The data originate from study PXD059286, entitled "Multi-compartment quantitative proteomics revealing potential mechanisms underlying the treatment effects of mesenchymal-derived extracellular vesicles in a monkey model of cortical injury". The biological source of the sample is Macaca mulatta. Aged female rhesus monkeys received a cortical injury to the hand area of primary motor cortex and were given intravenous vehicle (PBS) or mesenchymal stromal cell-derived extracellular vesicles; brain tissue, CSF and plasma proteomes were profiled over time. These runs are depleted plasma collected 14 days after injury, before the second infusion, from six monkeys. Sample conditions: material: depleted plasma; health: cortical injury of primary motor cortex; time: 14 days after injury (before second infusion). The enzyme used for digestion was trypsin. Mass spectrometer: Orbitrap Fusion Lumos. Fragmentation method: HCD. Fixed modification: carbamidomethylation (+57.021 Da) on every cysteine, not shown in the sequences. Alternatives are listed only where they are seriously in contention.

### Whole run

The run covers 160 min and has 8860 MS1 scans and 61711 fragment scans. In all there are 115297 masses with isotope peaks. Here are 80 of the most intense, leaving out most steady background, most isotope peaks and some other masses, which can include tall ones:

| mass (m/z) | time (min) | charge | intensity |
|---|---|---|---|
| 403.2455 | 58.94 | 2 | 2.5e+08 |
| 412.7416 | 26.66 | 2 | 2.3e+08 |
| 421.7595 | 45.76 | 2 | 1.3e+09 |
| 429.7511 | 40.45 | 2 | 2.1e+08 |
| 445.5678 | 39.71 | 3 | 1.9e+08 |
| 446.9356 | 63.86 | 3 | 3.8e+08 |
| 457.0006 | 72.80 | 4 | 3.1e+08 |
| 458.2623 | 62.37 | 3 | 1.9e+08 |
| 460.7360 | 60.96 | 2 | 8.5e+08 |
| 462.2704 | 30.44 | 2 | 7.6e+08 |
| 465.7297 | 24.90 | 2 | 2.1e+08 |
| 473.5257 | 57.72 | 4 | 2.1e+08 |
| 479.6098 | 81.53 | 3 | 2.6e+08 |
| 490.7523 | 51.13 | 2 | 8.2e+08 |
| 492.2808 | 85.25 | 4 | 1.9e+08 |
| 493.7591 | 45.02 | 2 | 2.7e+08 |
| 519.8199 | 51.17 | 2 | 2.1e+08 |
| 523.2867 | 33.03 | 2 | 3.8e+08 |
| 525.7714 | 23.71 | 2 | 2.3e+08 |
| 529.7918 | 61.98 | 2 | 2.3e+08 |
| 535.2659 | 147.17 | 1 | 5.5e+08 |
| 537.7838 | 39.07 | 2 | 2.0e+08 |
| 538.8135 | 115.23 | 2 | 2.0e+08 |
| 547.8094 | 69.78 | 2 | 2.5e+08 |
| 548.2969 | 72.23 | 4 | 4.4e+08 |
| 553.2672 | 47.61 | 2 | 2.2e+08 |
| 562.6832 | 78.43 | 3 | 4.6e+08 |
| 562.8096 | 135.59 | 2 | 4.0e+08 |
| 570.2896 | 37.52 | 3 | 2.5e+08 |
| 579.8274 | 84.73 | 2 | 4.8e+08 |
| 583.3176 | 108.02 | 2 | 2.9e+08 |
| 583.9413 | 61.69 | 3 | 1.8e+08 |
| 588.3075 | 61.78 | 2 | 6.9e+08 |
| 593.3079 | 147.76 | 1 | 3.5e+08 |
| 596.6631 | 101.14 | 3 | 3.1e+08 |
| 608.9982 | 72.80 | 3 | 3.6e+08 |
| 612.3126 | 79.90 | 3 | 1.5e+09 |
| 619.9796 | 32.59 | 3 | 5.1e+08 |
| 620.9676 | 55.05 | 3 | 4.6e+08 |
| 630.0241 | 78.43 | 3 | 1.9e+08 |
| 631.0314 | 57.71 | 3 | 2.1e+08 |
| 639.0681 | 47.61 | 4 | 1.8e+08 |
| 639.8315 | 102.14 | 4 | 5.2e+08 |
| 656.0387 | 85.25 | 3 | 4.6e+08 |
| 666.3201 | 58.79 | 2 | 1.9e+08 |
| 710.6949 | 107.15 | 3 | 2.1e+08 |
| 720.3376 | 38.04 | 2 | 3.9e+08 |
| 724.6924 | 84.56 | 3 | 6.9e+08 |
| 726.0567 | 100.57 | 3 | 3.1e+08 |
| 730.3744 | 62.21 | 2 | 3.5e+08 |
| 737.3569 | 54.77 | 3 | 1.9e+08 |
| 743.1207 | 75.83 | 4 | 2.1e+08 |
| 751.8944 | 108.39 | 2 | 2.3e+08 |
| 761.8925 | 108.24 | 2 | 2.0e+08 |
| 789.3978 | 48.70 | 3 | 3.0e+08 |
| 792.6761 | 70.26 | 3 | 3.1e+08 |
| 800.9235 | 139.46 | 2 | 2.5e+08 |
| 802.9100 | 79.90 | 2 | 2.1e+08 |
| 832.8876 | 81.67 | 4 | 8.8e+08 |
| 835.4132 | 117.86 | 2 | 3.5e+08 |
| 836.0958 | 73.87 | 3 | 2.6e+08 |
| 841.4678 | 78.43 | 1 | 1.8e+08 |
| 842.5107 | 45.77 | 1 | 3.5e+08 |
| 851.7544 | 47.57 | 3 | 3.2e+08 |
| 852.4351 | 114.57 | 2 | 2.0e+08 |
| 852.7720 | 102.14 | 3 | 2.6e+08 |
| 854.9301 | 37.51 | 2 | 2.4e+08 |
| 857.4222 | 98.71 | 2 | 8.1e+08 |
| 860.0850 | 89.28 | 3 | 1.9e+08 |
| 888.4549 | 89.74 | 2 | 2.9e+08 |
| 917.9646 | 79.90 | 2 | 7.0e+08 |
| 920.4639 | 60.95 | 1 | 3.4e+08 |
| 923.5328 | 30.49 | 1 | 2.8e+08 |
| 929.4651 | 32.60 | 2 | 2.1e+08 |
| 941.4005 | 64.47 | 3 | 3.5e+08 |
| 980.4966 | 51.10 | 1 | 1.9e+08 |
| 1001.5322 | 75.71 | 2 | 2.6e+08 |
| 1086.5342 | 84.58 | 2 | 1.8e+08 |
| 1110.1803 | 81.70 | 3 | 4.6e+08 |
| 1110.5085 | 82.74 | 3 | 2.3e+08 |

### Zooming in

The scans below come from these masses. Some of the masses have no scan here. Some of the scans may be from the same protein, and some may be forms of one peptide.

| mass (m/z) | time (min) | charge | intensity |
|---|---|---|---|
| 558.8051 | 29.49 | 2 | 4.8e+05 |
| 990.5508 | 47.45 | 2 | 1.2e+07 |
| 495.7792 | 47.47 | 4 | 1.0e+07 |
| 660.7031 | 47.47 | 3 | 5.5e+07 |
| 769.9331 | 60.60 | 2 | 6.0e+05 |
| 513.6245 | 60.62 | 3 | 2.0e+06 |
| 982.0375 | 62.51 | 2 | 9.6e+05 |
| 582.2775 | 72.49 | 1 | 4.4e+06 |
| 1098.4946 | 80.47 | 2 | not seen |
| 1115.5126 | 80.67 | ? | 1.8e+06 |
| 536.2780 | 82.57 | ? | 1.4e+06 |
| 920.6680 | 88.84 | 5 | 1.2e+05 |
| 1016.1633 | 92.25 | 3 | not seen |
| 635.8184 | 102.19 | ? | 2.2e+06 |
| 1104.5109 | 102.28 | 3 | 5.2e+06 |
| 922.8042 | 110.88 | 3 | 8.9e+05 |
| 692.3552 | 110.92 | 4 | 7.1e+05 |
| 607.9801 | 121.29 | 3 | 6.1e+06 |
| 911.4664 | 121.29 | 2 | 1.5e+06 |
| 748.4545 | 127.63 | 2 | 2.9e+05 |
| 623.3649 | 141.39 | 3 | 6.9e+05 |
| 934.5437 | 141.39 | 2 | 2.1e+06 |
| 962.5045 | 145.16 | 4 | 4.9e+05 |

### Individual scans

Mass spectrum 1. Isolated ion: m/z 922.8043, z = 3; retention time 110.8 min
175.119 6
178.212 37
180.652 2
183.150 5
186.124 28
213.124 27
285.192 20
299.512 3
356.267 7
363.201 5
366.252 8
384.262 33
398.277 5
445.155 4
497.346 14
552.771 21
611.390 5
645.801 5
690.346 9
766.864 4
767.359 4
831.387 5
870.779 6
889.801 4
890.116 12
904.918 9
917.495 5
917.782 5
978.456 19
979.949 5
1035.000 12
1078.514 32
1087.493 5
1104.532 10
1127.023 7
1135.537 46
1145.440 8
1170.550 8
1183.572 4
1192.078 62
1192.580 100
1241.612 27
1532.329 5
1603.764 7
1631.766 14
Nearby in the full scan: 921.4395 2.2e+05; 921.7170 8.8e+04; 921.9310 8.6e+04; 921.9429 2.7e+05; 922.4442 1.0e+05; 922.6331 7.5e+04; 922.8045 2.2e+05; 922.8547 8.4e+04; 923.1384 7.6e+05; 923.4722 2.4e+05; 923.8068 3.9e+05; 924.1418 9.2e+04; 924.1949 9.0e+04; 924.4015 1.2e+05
ID: VGKVLNSIFFELEADEREPTESTR [99%]
From: Angiotensinogen (AGT, G7MFR4)
Marked peaks:
175.119  y1
363.201  y3
690.346  y6
1104.532  y9
552.771  y9(2+)
645.801  y11(2+)
766.864  y13(2+)
831.387  y14(2+)
904.918  y15(2+)
978.456  y16(2+)
1035.000  y17(2+)
1078.514  y18(2+)
1135.537  y19(2+)
1192.078  y20(2+)
1241.612  y21(2+)
870.779  y22(3+)
285.192  b3
384.262  b4
497.346  b5
611.390  b6
1127.023  y19-NH3(2+)
1183.572  y20-NH3(2+)
366.252  b4-H2O
356.267  a4
186.124  int. GK
398.277  int. GKVL
445.155  int. EADE
767.359  y13(2+) iso1
1192.580  y20(2+) iso1

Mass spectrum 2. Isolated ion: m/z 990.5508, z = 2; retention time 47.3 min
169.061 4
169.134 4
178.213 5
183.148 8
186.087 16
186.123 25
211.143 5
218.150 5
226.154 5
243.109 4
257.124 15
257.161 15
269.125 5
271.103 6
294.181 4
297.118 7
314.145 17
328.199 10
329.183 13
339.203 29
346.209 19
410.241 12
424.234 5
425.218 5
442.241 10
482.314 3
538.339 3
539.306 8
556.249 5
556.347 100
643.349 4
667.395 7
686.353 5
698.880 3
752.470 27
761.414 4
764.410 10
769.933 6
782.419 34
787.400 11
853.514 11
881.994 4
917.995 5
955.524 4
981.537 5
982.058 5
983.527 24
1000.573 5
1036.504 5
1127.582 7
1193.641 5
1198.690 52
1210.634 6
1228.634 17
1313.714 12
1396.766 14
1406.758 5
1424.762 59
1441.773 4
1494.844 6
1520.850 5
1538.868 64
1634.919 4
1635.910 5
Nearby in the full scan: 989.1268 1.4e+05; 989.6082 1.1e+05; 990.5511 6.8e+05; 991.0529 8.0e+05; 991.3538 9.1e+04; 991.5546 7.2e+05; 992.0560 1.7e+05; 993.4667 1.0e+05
ID: ANAGKPKDPTFTPVPIQAK [99%]
From: Angiotensinogen (AGT, G7MFR4)
Marked peaks:
218.150  y2
346.209  y3
556.347  y5
752.470  y7
853.514  y8
1000.573  y9
1198.690  y11
1313.714  y12
1538.868  y14
769.933  y14(2+)
186.087  b2
257.124  b3
314.145  b4
442.241  b5
667.395  b7
782.419  b8
1127.582  b11
1228.634  b12
1424.762  b14
761.414  b15(2+)
1634.919  b16
881.994  b17(2+)
328.199  y3-H2O
329.183  y3-NH3
1520.850  y14-H2O
169.061  b2-NH3
297.118  b4-NH3
424.234  b5-H2O
425.218  b5-NH3
764.410  b8-H2O
1210.634  b12-H2O
1406.758  b14-H2O
1396.766  a14
981.537  precursor-H2O(2+)
183.148  int. PI-CO
186.123  int. GK
211.143  int. PI
226.154  int. KP
243.109  int. NAG
257.161  int. AGK
294.181  int. PVP
339.203  int. PIQ
410.241  int. PIQA
643.349  int. PTFTPV
686.353  int. PKDPTF
1635.910  b16 iso1

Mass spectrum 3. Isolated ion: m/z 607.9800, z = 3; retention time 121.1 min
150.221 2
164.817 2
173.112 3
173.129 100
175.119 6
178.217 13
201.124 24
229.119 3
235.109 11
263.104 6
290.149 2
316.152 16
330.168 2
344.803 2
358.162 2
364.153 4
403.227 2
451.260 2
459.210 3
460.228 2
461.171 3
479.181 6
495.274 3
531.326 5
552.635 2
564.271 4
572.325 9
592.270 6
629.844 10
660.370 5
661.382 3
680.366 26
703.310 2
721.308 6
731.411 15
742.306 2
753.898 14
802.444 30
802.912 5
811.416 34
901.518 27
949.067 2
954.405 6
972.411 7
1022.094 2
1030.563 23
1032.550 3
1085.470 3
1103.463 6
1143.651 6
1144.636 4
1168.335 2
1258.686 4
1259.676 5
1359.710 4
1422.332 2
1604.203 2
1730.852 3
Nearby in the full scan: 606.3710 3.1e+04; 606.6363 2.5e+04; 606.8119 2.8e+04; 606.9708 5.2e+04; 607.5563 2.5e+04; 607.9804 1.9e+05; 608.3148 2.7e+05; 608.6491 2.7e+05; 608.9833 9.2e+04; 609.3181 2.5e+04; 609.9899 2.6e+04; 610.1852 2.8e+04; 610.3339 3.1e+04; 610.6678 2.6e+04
ID: SLDFTDLEVAAEKIDR [99%]
From: Angiotensinogen (AGT, G7MFR4)
Marked peaks:
175.119  y1
290.149  y2
403.227  y3
531.326  y4
660.370  y5
731.411  y6
802.444  y7
901.518  y8
451.260  y8(2+)
1030.563  y9
1143.651  y10
572.325  y10(2+)
1258.686  y11
629.844  y11(2+)
1359.710  y12
680.366  y12(2+)
753.898  y13(2+)
811.416  y14(2+)
201.124  b2
316.152  b3
564.271  b5
802.912  y14-NH3(2+)
173.129  a2
229.119  int. LD
235.109  int. DF-CO
263.104  int. DF
330.168  int. TDL
358.162  int. DLE
364.153  int. DFT
459.210  int. TDLE
479.181  int. DFTD

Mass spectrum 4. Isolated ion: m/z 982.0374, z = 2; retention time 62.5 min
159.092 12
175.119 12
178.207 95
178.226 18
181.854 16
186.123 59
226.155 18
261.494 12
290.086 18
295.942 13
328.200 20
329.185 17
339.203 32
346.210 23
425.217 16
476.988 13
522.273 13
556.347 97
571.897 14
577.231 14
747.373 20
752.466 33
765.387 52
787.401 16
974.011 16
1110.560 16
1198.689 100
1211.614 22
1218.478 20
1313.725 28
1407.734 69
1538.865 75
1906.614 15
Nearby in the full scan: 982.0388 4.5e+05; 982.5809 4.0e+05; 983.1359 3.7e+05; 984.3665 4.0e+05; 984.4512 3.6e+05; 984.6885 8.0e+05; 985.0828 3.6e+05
ID: AN[-17.0265]AGKPKDPTFTPVPIQAK [35%]
From: Angiotensinogen (AGT, G7MFR4), if the peptide is right
Marked peaks:
346.210  y3
556.347  y5
752.466  y7
1198.689  y11
1313.725  y12
1538.865  y14
425.217  b5
522.273  b6
765.387  b8
1110.560  b11
1211.614  b12
1407.734  b14
328.200  y3-H2O
329.185  y3-NH3
747.373  b8-H2O
186.123  int. GK
226.155  int. KP
339.203  int. PIQ

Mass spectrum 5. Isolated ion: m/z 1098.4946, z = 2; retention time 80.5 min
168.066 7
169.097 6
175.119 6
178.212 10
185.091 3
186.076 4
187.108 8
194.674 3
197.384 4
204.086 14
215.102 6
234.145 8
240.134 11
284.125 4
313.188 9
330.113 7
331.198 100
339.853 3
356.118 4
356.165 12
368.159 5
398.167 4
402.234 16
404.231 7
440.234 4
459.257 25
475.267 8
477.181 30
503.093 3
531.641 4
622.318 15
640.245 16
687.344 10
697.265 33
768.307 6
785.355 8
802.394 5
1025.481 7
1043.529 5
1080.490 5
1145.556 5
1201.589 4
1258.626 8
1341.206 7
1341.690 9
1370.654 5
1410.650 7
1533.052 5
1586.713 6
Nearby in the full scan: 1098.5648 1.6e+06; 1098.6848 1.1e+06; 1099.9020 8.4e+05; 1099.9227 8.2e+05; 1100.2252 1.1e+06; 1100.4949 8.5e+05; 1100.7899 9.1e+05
ID: no reliable match

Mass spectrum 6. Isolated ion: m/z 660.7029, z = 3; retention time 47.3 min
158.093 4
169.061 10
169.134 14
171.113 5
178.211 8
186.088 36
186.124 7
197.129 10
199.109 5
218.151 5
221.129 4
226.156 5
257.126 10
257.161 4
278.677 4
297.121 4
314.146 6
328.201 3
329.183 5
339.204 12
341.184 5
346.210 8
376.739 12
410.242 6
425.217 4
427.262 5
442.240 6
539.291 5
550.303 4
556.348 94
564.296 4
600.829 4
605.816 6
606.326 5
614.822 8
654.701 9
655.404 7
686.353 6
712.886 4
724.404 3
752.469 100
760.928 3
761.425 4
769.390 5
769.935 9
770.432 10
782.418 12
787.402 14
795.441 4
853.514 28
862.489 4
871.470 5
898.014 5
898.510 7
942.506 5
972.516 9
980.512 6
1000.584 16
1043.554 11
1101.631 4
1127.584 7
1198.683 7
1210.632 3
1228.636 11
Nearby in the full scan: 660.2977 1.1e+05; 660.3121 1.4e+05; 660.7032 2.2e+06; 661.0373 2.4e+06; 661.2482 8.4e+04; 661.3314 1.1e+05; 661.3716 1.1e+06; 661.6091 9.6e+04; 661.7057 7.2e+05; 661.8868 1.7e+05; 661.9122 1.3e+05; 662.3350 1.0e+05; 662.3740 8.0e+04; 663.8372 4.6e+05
Same neutral mass as scan 2, at another charge and at about the same time. Recurring here: scan 2's y2, y3, y5, y7, y8, y9, y11 and y14(2+).
ID: ANAGKPKDPTFTPVPIQAK [99%]
From: Angiotensinogen (AGT, G7MFR4)
Marked peaks:
218.151  y2
346.210  y3
556.348  y5
278.677  y5(2+)
752.469  y7
376.739  y7(2+)
853.514  y8
427.262  y8(2+)
1000.584  y9
1101.631  y10
1198.683  y11
769.935  y14(2+)
862.489  y16(2+)
898.014  y17(2+)
186.088  b2
257.126  b3
314.146  b4
442.240  b5
539.291  b6
782.418  b8
980.512  b10
1127.584  b11
564.296  b11(2+)
1228.636  b12
614.822  b12(2+)
712.886  b14(2+)
328.201  y3-H2O
329.183  y3-NH3
760.928  y14-H2O(2+)
761.425  y14-NH3(2+)
169.061  b2-NH3
297.121  b4-NH3
425.217  b5-NH3
1210.632  b12-H2O
605.816  b12-H2O(2+)
158.093  a2
654.701  precursor-H2O(3+)
169.134  int. PV-CO
171.113  int. PT-CO
186.124  int. GK
197.129  int. PV
199.109  int. PT
226.156  int. KP
257.161  int. AGK
339.204  int. PIQ
341.184  int. PKD
410.242  int. PIQA
686.353  int. PKDPTF
770.432  y14(2+) iso1
898.510  y17(2+) iso1

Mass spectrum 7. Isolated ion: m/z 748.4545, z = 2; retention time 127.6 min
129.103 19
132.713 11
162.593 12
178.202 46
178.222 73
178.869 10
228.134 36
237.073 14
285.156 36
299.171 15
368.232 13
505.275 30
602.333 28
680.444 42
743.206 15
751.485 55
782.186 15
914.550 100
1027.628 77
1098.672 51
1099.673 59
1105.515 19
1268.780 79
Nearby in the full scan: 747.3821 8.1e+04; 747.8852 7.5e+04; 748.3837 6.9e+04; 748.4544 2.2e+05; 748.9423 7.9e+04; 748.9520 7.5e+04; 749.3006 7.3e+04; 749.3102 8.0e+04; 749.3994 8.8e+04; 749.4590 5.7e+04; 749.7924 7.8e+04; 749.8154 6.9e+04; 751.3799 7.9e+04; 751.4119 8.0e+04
ID: VQGLALYAPVVLPR [99%]
From: Angiotensinogen (AGT, G7MFR4)
Marked peaks:
680.444  y6
751.485  y7
914.550  y8
1027.628  y9
1098.672  y10
1268.780  y12
228.134  b2
285.156  b3
368.232  y3-NH3
299.171  int. QGL
1099.673  y10 iso1

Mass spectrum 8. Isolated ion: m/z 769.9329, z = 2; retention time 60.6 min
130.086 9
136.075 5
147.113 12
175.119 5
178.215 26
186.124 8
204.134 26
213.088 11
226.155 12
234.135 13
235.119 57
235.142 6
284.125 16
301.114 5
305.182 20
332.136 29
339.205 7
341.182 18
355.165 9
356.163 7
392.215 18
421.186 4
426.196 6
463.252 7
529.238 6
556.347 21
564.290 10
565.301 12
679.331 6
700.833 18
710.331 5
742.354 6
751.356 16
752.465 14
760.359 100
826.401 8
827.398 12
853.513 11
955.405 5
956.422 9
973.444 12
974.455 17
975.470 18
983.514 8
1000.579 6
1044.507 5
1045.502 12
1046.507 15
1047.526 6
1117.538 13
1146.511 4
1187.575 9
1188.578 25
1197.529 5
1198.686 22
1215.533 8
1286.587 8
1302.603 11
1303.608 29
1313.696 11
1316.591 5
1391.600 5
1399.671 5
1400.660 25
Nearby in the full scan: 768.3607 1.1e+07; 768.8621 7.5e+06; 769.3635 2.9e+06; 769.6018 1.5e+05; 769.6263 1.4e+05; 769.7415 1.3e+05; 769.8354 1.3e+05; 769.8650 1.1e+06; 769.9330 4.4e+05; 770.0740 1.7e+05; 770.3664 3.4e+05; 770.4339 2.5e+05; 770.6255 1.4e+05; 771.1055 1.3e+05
Compared with scan 6, this peptide measures about 441.24 Da lighter. Shared peaks include that scan's y5, y7, y8, y9 and y11. Shifted by that mass: scan 6's b8 to 341.182 (b3 here).
ID: PKDPTFTPVPIQAK [99%]
From: Angiotensinogen (AGT, G7MFR4)
Marked peaks:
147.113  y1
556.347  y5
752.465  y7
853.513  y8
1000.579  y9
1198.686  y11
1313.696  y12
226.155  b2
341.182  b3
983.514  b9
130.086  y1-NH3

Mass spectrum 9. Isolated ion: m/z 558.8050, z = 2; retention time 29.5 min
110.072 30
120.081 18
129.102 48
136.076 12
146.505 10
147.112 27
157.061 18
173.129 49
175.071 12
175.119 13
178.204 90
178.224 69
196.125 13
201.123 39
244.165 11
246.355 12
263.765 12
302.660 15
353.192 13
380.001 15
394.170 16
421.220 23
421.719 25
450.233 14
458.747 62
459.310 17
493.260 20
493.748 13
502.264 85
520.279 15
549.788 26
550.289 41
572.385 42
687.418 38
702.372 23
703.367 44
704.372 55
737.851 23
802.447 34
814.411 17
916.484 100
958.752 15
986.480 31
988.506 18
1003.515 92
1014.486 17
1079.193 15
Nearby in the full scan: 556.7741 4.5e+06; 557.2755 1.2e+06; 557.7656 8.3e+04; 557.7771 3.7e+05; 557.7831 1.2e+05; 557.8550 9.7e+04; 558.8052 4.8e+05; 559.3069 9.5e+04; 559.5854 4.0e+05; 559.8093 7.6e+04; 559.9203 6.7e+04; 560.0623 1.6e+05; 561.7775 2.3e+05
ID: LSNDDLRVGK [99%]
From: Angiotensinogen (AGT, G7MFR4)
Marked peaks:
147.112  y1
459.310  y4
572.385  y5
687.418  y6
802.447  y7
916.484  y8
458.747  y8(2+)
1003.515  y9
502.264  y9(2+)
201.123  b2
814.411  b7
129.102  y1-H2O
450.233  y8-NH3(2+)
986.480  y9-NH3
493.260  y9-H2O(2+)
493.748  y9-NH3(2+)
173.129  a2
550.289  precursor-NH3(2+)

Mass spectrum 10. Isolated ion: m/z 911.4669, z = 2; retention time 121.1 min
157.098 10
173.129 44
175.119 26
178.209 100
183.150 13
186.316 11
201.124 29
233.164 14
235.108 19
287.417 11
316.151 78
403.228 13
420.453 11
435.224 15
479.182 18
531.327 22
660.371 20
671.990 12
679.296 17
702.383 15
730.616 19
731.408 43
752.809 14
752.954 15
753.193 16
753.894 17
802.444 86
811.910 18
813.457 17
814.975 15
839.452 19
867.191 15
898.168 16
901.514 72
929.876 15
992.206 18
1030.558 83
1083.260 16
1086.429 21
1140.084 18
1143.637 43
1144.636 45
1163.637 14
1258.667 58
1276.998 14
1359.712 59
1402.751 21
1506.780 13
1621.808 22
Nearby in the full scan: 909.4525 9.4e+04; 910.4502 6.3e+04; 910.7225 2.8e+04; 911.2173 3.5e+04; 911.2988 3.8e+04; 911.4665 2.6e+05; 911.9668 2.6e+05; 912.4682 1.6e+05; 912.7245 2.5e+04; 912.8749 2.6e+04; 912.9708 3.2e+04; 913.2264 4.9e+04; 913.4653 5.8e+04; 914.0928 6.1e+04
The same neutral mass as scan 3, in a different charge state and at about the same time. Recurring here: scan 3's y6, y7, y8, y9, y10, y11, y12 and y13(2+).
ID: SLDFTDLEVAAEKIDR [99%]
From: Angiotensinogen (AGT, G7MFR4)
Marked peaks:
175.119  y1
403.228  y3
531.327  y4
660.371  y5
731.408  y6
802.444  y7
901.514  y8
1030.558  y9
1143.637  y10
1258.667  y11
1359.712  y12
1506.780  y13
753.894  y13(2+)
1621.808  y14
201.124  b2
316.151  b3
679.296  b6
173.129  a2
479.182  int. DFTD
1144.636  y10 iso1

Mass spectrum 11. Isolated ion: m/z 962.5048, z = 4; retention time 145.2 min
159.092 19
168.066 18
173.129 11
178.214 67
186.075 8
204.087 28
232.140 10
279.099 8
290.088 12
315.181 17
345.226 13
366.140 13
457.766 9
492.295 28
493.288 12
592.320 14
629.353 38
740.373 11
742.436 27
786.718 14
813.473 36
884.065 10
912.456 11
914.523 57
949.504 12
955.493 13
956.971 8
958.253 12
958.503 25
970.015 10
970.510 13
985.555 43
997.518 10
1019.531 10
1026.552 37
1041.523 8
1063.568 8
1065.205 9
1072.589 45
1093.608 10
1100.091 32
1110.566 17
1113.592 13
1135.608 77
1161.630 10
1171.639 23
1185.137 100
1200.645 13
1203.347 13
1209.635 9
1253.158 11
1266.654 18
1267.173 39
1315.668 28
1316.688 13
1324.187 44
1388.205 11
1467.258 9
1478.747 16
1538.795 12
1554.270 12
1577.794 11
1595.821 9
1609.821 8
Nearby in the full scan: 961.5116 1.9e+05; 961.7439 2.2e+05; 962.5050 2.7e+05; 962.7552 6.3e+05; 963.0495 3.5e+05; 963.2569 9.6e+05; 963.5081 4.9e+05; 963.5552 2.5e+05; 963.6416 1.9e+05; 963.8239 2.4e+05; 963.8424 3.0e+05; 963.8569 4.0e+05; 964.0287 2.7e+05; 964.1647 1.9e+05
ID: [-17.0265]-QLNRPEFLEVTLDRPFLFAVYDQSATALHFLGR [99%]
From: Angiotensinogen (AGT, G7MFR4)
Marked peaks:
232.140  y2
345.226  y3
492.295  y4
629.353  y5
315.181  y5(2+)
742.436  y6
813.473  y7
914.523  y8
457.766  y8(2+)
985.555  y9
493.288  y9(2+)
1072.589  y10
1200.645  y11
1315.668  y12
1478.747  y13
1577.794  y14
592.320  b5
1110.566  b9
1209.635  b10
1538.795  b13
970.015  b16(2+)
1026.552  b17(2+)
1100.091  b18(2+)
1135.608  b19(2+)
1185.137  b20(2+)
1266.654  b21(2+)
1324.187  b22(2+)
1388.205  b23(2+)
1467.258  b25(2+)
1609.821  b28(2+)
1019.531  y18-H2O(2+)
958.253  precursor-NH3(4+)
279.099  int. YD
958.503  precursor-NH3(4+) iso1
970.510  b16(2+) iso1

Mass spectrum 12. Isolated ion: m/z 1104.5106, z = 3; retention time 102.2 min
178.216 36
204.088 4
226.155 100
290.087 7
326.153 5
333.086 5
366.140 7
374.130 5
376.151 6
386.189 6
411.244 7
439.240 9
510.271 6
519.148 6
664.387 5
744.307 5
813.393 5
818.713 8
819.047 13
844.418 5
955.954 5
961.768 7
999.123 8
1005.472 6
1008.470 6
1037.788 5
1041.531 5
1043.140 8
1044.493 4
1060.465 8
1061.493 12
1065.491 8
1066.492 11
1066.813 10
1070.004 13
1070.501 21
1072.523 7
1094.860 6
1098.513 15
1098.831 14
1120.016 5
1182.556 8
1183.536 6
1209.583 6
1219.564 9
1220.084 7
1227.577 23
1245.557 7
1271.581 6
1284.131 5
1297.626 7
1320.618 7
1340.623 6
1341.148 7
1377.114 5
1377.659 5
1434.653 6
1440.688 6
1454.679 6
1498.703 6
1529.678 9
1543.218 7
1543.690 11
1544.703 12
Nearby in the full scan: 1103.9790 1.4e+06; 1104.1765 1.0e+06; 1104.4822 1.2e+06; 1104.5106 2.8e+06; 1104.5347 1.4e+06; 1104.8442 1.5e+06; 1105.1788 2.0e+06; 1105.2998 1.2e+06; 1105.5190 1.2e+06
ID: no reliable match

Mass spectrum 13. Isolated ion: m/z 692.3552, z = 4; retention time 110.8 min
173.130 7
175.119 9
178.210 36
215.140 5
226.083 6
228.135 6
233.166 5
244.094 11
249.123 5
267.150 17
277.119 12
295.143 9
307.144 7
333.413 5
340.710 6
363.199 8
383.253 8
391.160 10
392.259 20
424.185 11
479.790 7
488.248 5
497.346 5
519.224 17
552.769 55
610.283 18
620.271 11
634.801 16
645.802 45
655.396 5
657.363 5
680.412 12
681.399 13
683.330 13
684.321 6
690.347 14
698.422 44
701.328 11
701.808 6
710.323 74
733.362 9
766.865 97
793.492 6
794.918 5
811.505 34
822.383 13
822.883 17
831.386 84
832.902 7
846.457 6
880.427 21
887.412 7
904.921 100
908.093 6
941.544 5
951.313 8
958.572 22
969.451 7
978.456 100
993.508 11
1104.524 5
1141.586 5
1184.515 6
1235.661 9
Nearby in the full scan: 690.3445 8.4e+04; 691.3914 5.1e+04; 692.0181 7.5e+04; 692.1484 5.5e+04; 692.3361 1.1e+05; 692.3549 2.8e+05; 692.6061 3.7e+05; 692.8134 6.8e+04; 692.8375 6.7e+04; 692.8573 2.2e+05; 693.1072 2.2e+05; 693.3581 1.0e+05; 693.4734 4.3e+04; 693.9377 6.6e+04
Same neutral mass as scan 1, at another charge and at about the same time. Recurring here: scan 1's y6, y9, y9(2+), y11(2+), y13(2+), y14(2+), y15(2+) and y16(2+).
ID: VGKVLNSIFFELEADEREPTESTR [99%]
From: Angiotensinogen (AGT, G7MFR4)
Marked peaks:
175.119  y1
363.199  y3
690.347  y6
488.248  y8(2+)
1104.524  y9
552.769  y9(2+)
610.283  y10(2+)
645.802  y11(2+)
710.323  y12(2+)
766.865  y13(2+)
831.386  y14(2+)
904.921  y15(2+)
978.456  y16(2+)
497.346  b5
698.422  b7
811.505  b8
958.572  b9
479.790  b9(2+)
701.808  y12-NH3(2+)
822.383  y14-H2O(2+)
969.451  y16-H2O(2+)
680.412  b7-H2O
681.399  b7-NH3
340.710  b7-H2O(2+)
793.492  b8-H2O
941.544  b9-NH3
228.135  int. LN
249.123  int. FE-CO
267.150  int. FF-CO
277.119  int. FE
295.143  int. FF
424.185  int. FFE
822.883  y14-H2O(2+) iso1
Likely also present: ENFLFLTPDCK (2+, m/z 692.34): b2 244.094, y2 307.144, b3 391.160, y4 519.224, y5 620.271, y7 880.427, y8 993.508

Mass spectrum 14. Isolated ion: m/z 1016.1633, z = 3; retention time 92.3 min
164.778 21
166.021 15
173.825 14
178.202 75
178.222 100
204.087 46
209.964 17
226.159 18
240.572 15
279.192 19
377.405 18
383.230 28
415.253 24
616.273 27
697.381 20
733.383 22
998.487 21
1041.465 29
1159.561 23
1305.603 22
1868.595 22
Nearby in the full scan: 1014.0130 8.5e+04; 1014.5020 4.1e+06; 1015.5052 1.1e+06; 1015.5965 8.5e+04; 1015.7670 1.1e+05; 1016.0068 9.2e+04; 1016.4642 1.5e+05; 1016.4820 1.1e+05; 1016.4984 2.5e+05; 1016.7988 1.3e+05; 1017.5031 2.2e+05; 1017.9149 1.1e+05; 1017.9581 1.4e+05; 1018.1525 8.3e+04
ID: not identified

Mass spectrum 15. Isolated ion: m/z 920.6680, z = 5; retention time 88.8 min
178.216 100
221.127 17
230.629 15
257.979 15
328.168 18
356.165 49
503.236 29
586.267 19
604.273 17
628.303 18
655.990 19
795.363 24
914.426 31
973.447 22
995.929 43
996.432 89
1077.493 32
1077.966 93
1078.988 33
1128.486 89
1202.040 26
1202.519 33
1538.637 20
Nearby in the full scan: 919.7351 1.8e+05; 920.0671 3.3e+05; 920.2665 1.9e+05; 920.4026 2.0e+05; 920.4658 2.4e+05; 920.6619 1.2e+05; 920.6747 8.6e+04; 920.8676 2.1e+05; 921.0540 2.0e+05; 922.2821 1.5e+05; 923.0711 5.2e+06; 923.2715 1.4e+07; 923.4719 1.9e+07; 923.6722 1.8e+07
ID: no peptide assigned

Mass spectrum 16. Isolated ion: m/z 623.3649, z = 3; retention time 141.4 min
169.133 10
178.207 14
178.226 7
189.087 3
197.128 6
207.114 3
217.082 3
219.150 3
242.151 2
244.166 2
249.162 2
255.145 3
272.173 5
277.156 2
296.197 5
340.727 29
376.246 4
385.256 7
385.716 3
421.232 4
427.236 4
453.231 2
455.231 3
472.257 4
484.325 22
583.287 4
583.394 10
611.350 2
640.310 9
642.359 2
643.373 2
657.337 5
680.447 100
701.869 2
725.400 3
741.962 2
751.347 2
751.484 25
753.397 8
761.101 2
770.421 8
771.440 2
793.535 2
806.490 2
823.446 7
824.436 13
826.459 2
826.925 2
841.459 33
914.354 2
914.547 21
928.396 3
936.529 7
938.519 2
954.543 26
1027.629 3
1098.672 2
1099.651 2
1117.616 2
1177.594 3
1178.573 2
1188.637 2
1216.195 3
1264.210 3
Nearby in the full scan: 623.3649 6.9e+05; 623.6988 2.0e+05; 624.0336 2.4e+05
Relative to scan 7, this peptide measures about 372.18 Da heavier. Shared peaks include that scan's y6, y7, y8, y9 and y10. Moved by the same mass: scan 7's b3 to 657.337 (b6 here).
ID: QPFVQGLALYAPVVLPR [99%]
From: Angiotensinogen (AGT, G7MFR4)
Marked peaks:
272.173  y2
385.256  y3
484.325  y4
583.394  y5
680.447  y6
340.727  y6(2+)
751.484  y7
376.246  y7(2+)
914.547  y8
1027.629  y9
1098.672  y10
472.257  b4
657.337  b6
770.421  b7
841.459  b8
954.543  b9
1117.616  b10
1188.637  b11
255.145  y2-NH3
455.231  b4-NH3
583.287  b5-NH3
640.310  b6-NH3
753.397  b7-NH3
823.446  b8-H2O
824.436  b8-NH3
936.529  b9-H2O
169.133  int. PV-CO
197.128  int. PV
242.151  int. GLA
249.162  int. LY-CO
277.156  int. LY
296.197  int. PVV
642.359  int. PFVQGL

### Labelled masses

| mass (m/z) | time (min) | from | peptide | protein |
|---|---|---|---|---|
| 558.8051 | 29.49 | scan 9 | LSNDDLRVGK | AGT |
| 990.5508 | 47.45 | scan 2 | ANAGKPKDPTFTPVPIQAK | AGT |
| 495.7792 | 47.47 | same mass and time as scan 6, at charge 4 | ANAGKPKDPTFTPVPIQAK | AGT |
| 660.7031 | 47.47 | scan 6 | ANAGKPKDPTFTPVPIQAK | AGT |
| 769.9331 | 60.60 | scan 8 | PKDPTFTPVPIQAK | AGT |
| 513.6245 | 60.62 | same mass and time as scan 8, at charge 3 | PKDPTFTPVPIQAK | AGT |
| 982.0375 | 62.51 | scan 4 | AN[-17.0265]AGKPKDPTFTPVPIQAK (only a guess) | AGT, if the peptide is right |
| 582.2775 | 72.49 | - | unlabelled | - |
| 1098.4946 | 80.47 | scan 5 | unlabelled | - |
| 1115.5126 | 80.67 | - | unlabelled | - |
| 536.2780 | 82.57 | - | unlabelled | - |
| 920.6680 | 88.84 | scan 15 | unlabelled | - |
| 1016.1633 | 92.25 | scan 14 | unlabelled | - |
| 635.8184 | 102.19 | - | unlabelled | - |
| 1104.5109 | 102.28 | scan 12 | unlabelled | - |
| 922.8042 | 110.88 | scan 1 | VGKVLNSIFFELEADEREPTESTR | AGT |
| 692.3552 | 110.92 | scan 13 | VGKVLNSIFFELEADEREPTESTR | AGT |
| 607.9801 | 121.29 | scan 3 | SLDFTDLEVAAEKIDR | AGT |
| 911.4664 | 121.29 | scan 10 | SLDFTDLEVAAEKIDR | AGT |
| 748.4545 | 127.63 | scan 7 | VQGLALYAPVVLPR | AGT |
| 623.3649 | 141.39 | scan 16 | QPFVQGLALYAPVVLPR | AGT |
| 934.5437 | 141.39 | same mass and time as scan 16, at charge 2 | QPFVQGLALYAPVVLPR | AGT |
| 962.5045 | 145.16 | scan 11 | [-17.0265]-QLNRPEFLEVTLDRPFLFAVYDQSATALHFLGR | AGT |

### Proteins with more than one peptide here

- Scans 1, 2, 3, 6, 7, 8, 9, 10, 11, 13 and 16: 8 peptides of Angiotensinogen (AGT, G7MFR4). These scans cover residues 57-75, 221-253 and 414-477 of its 485 residues. Scan 4 may belong here too.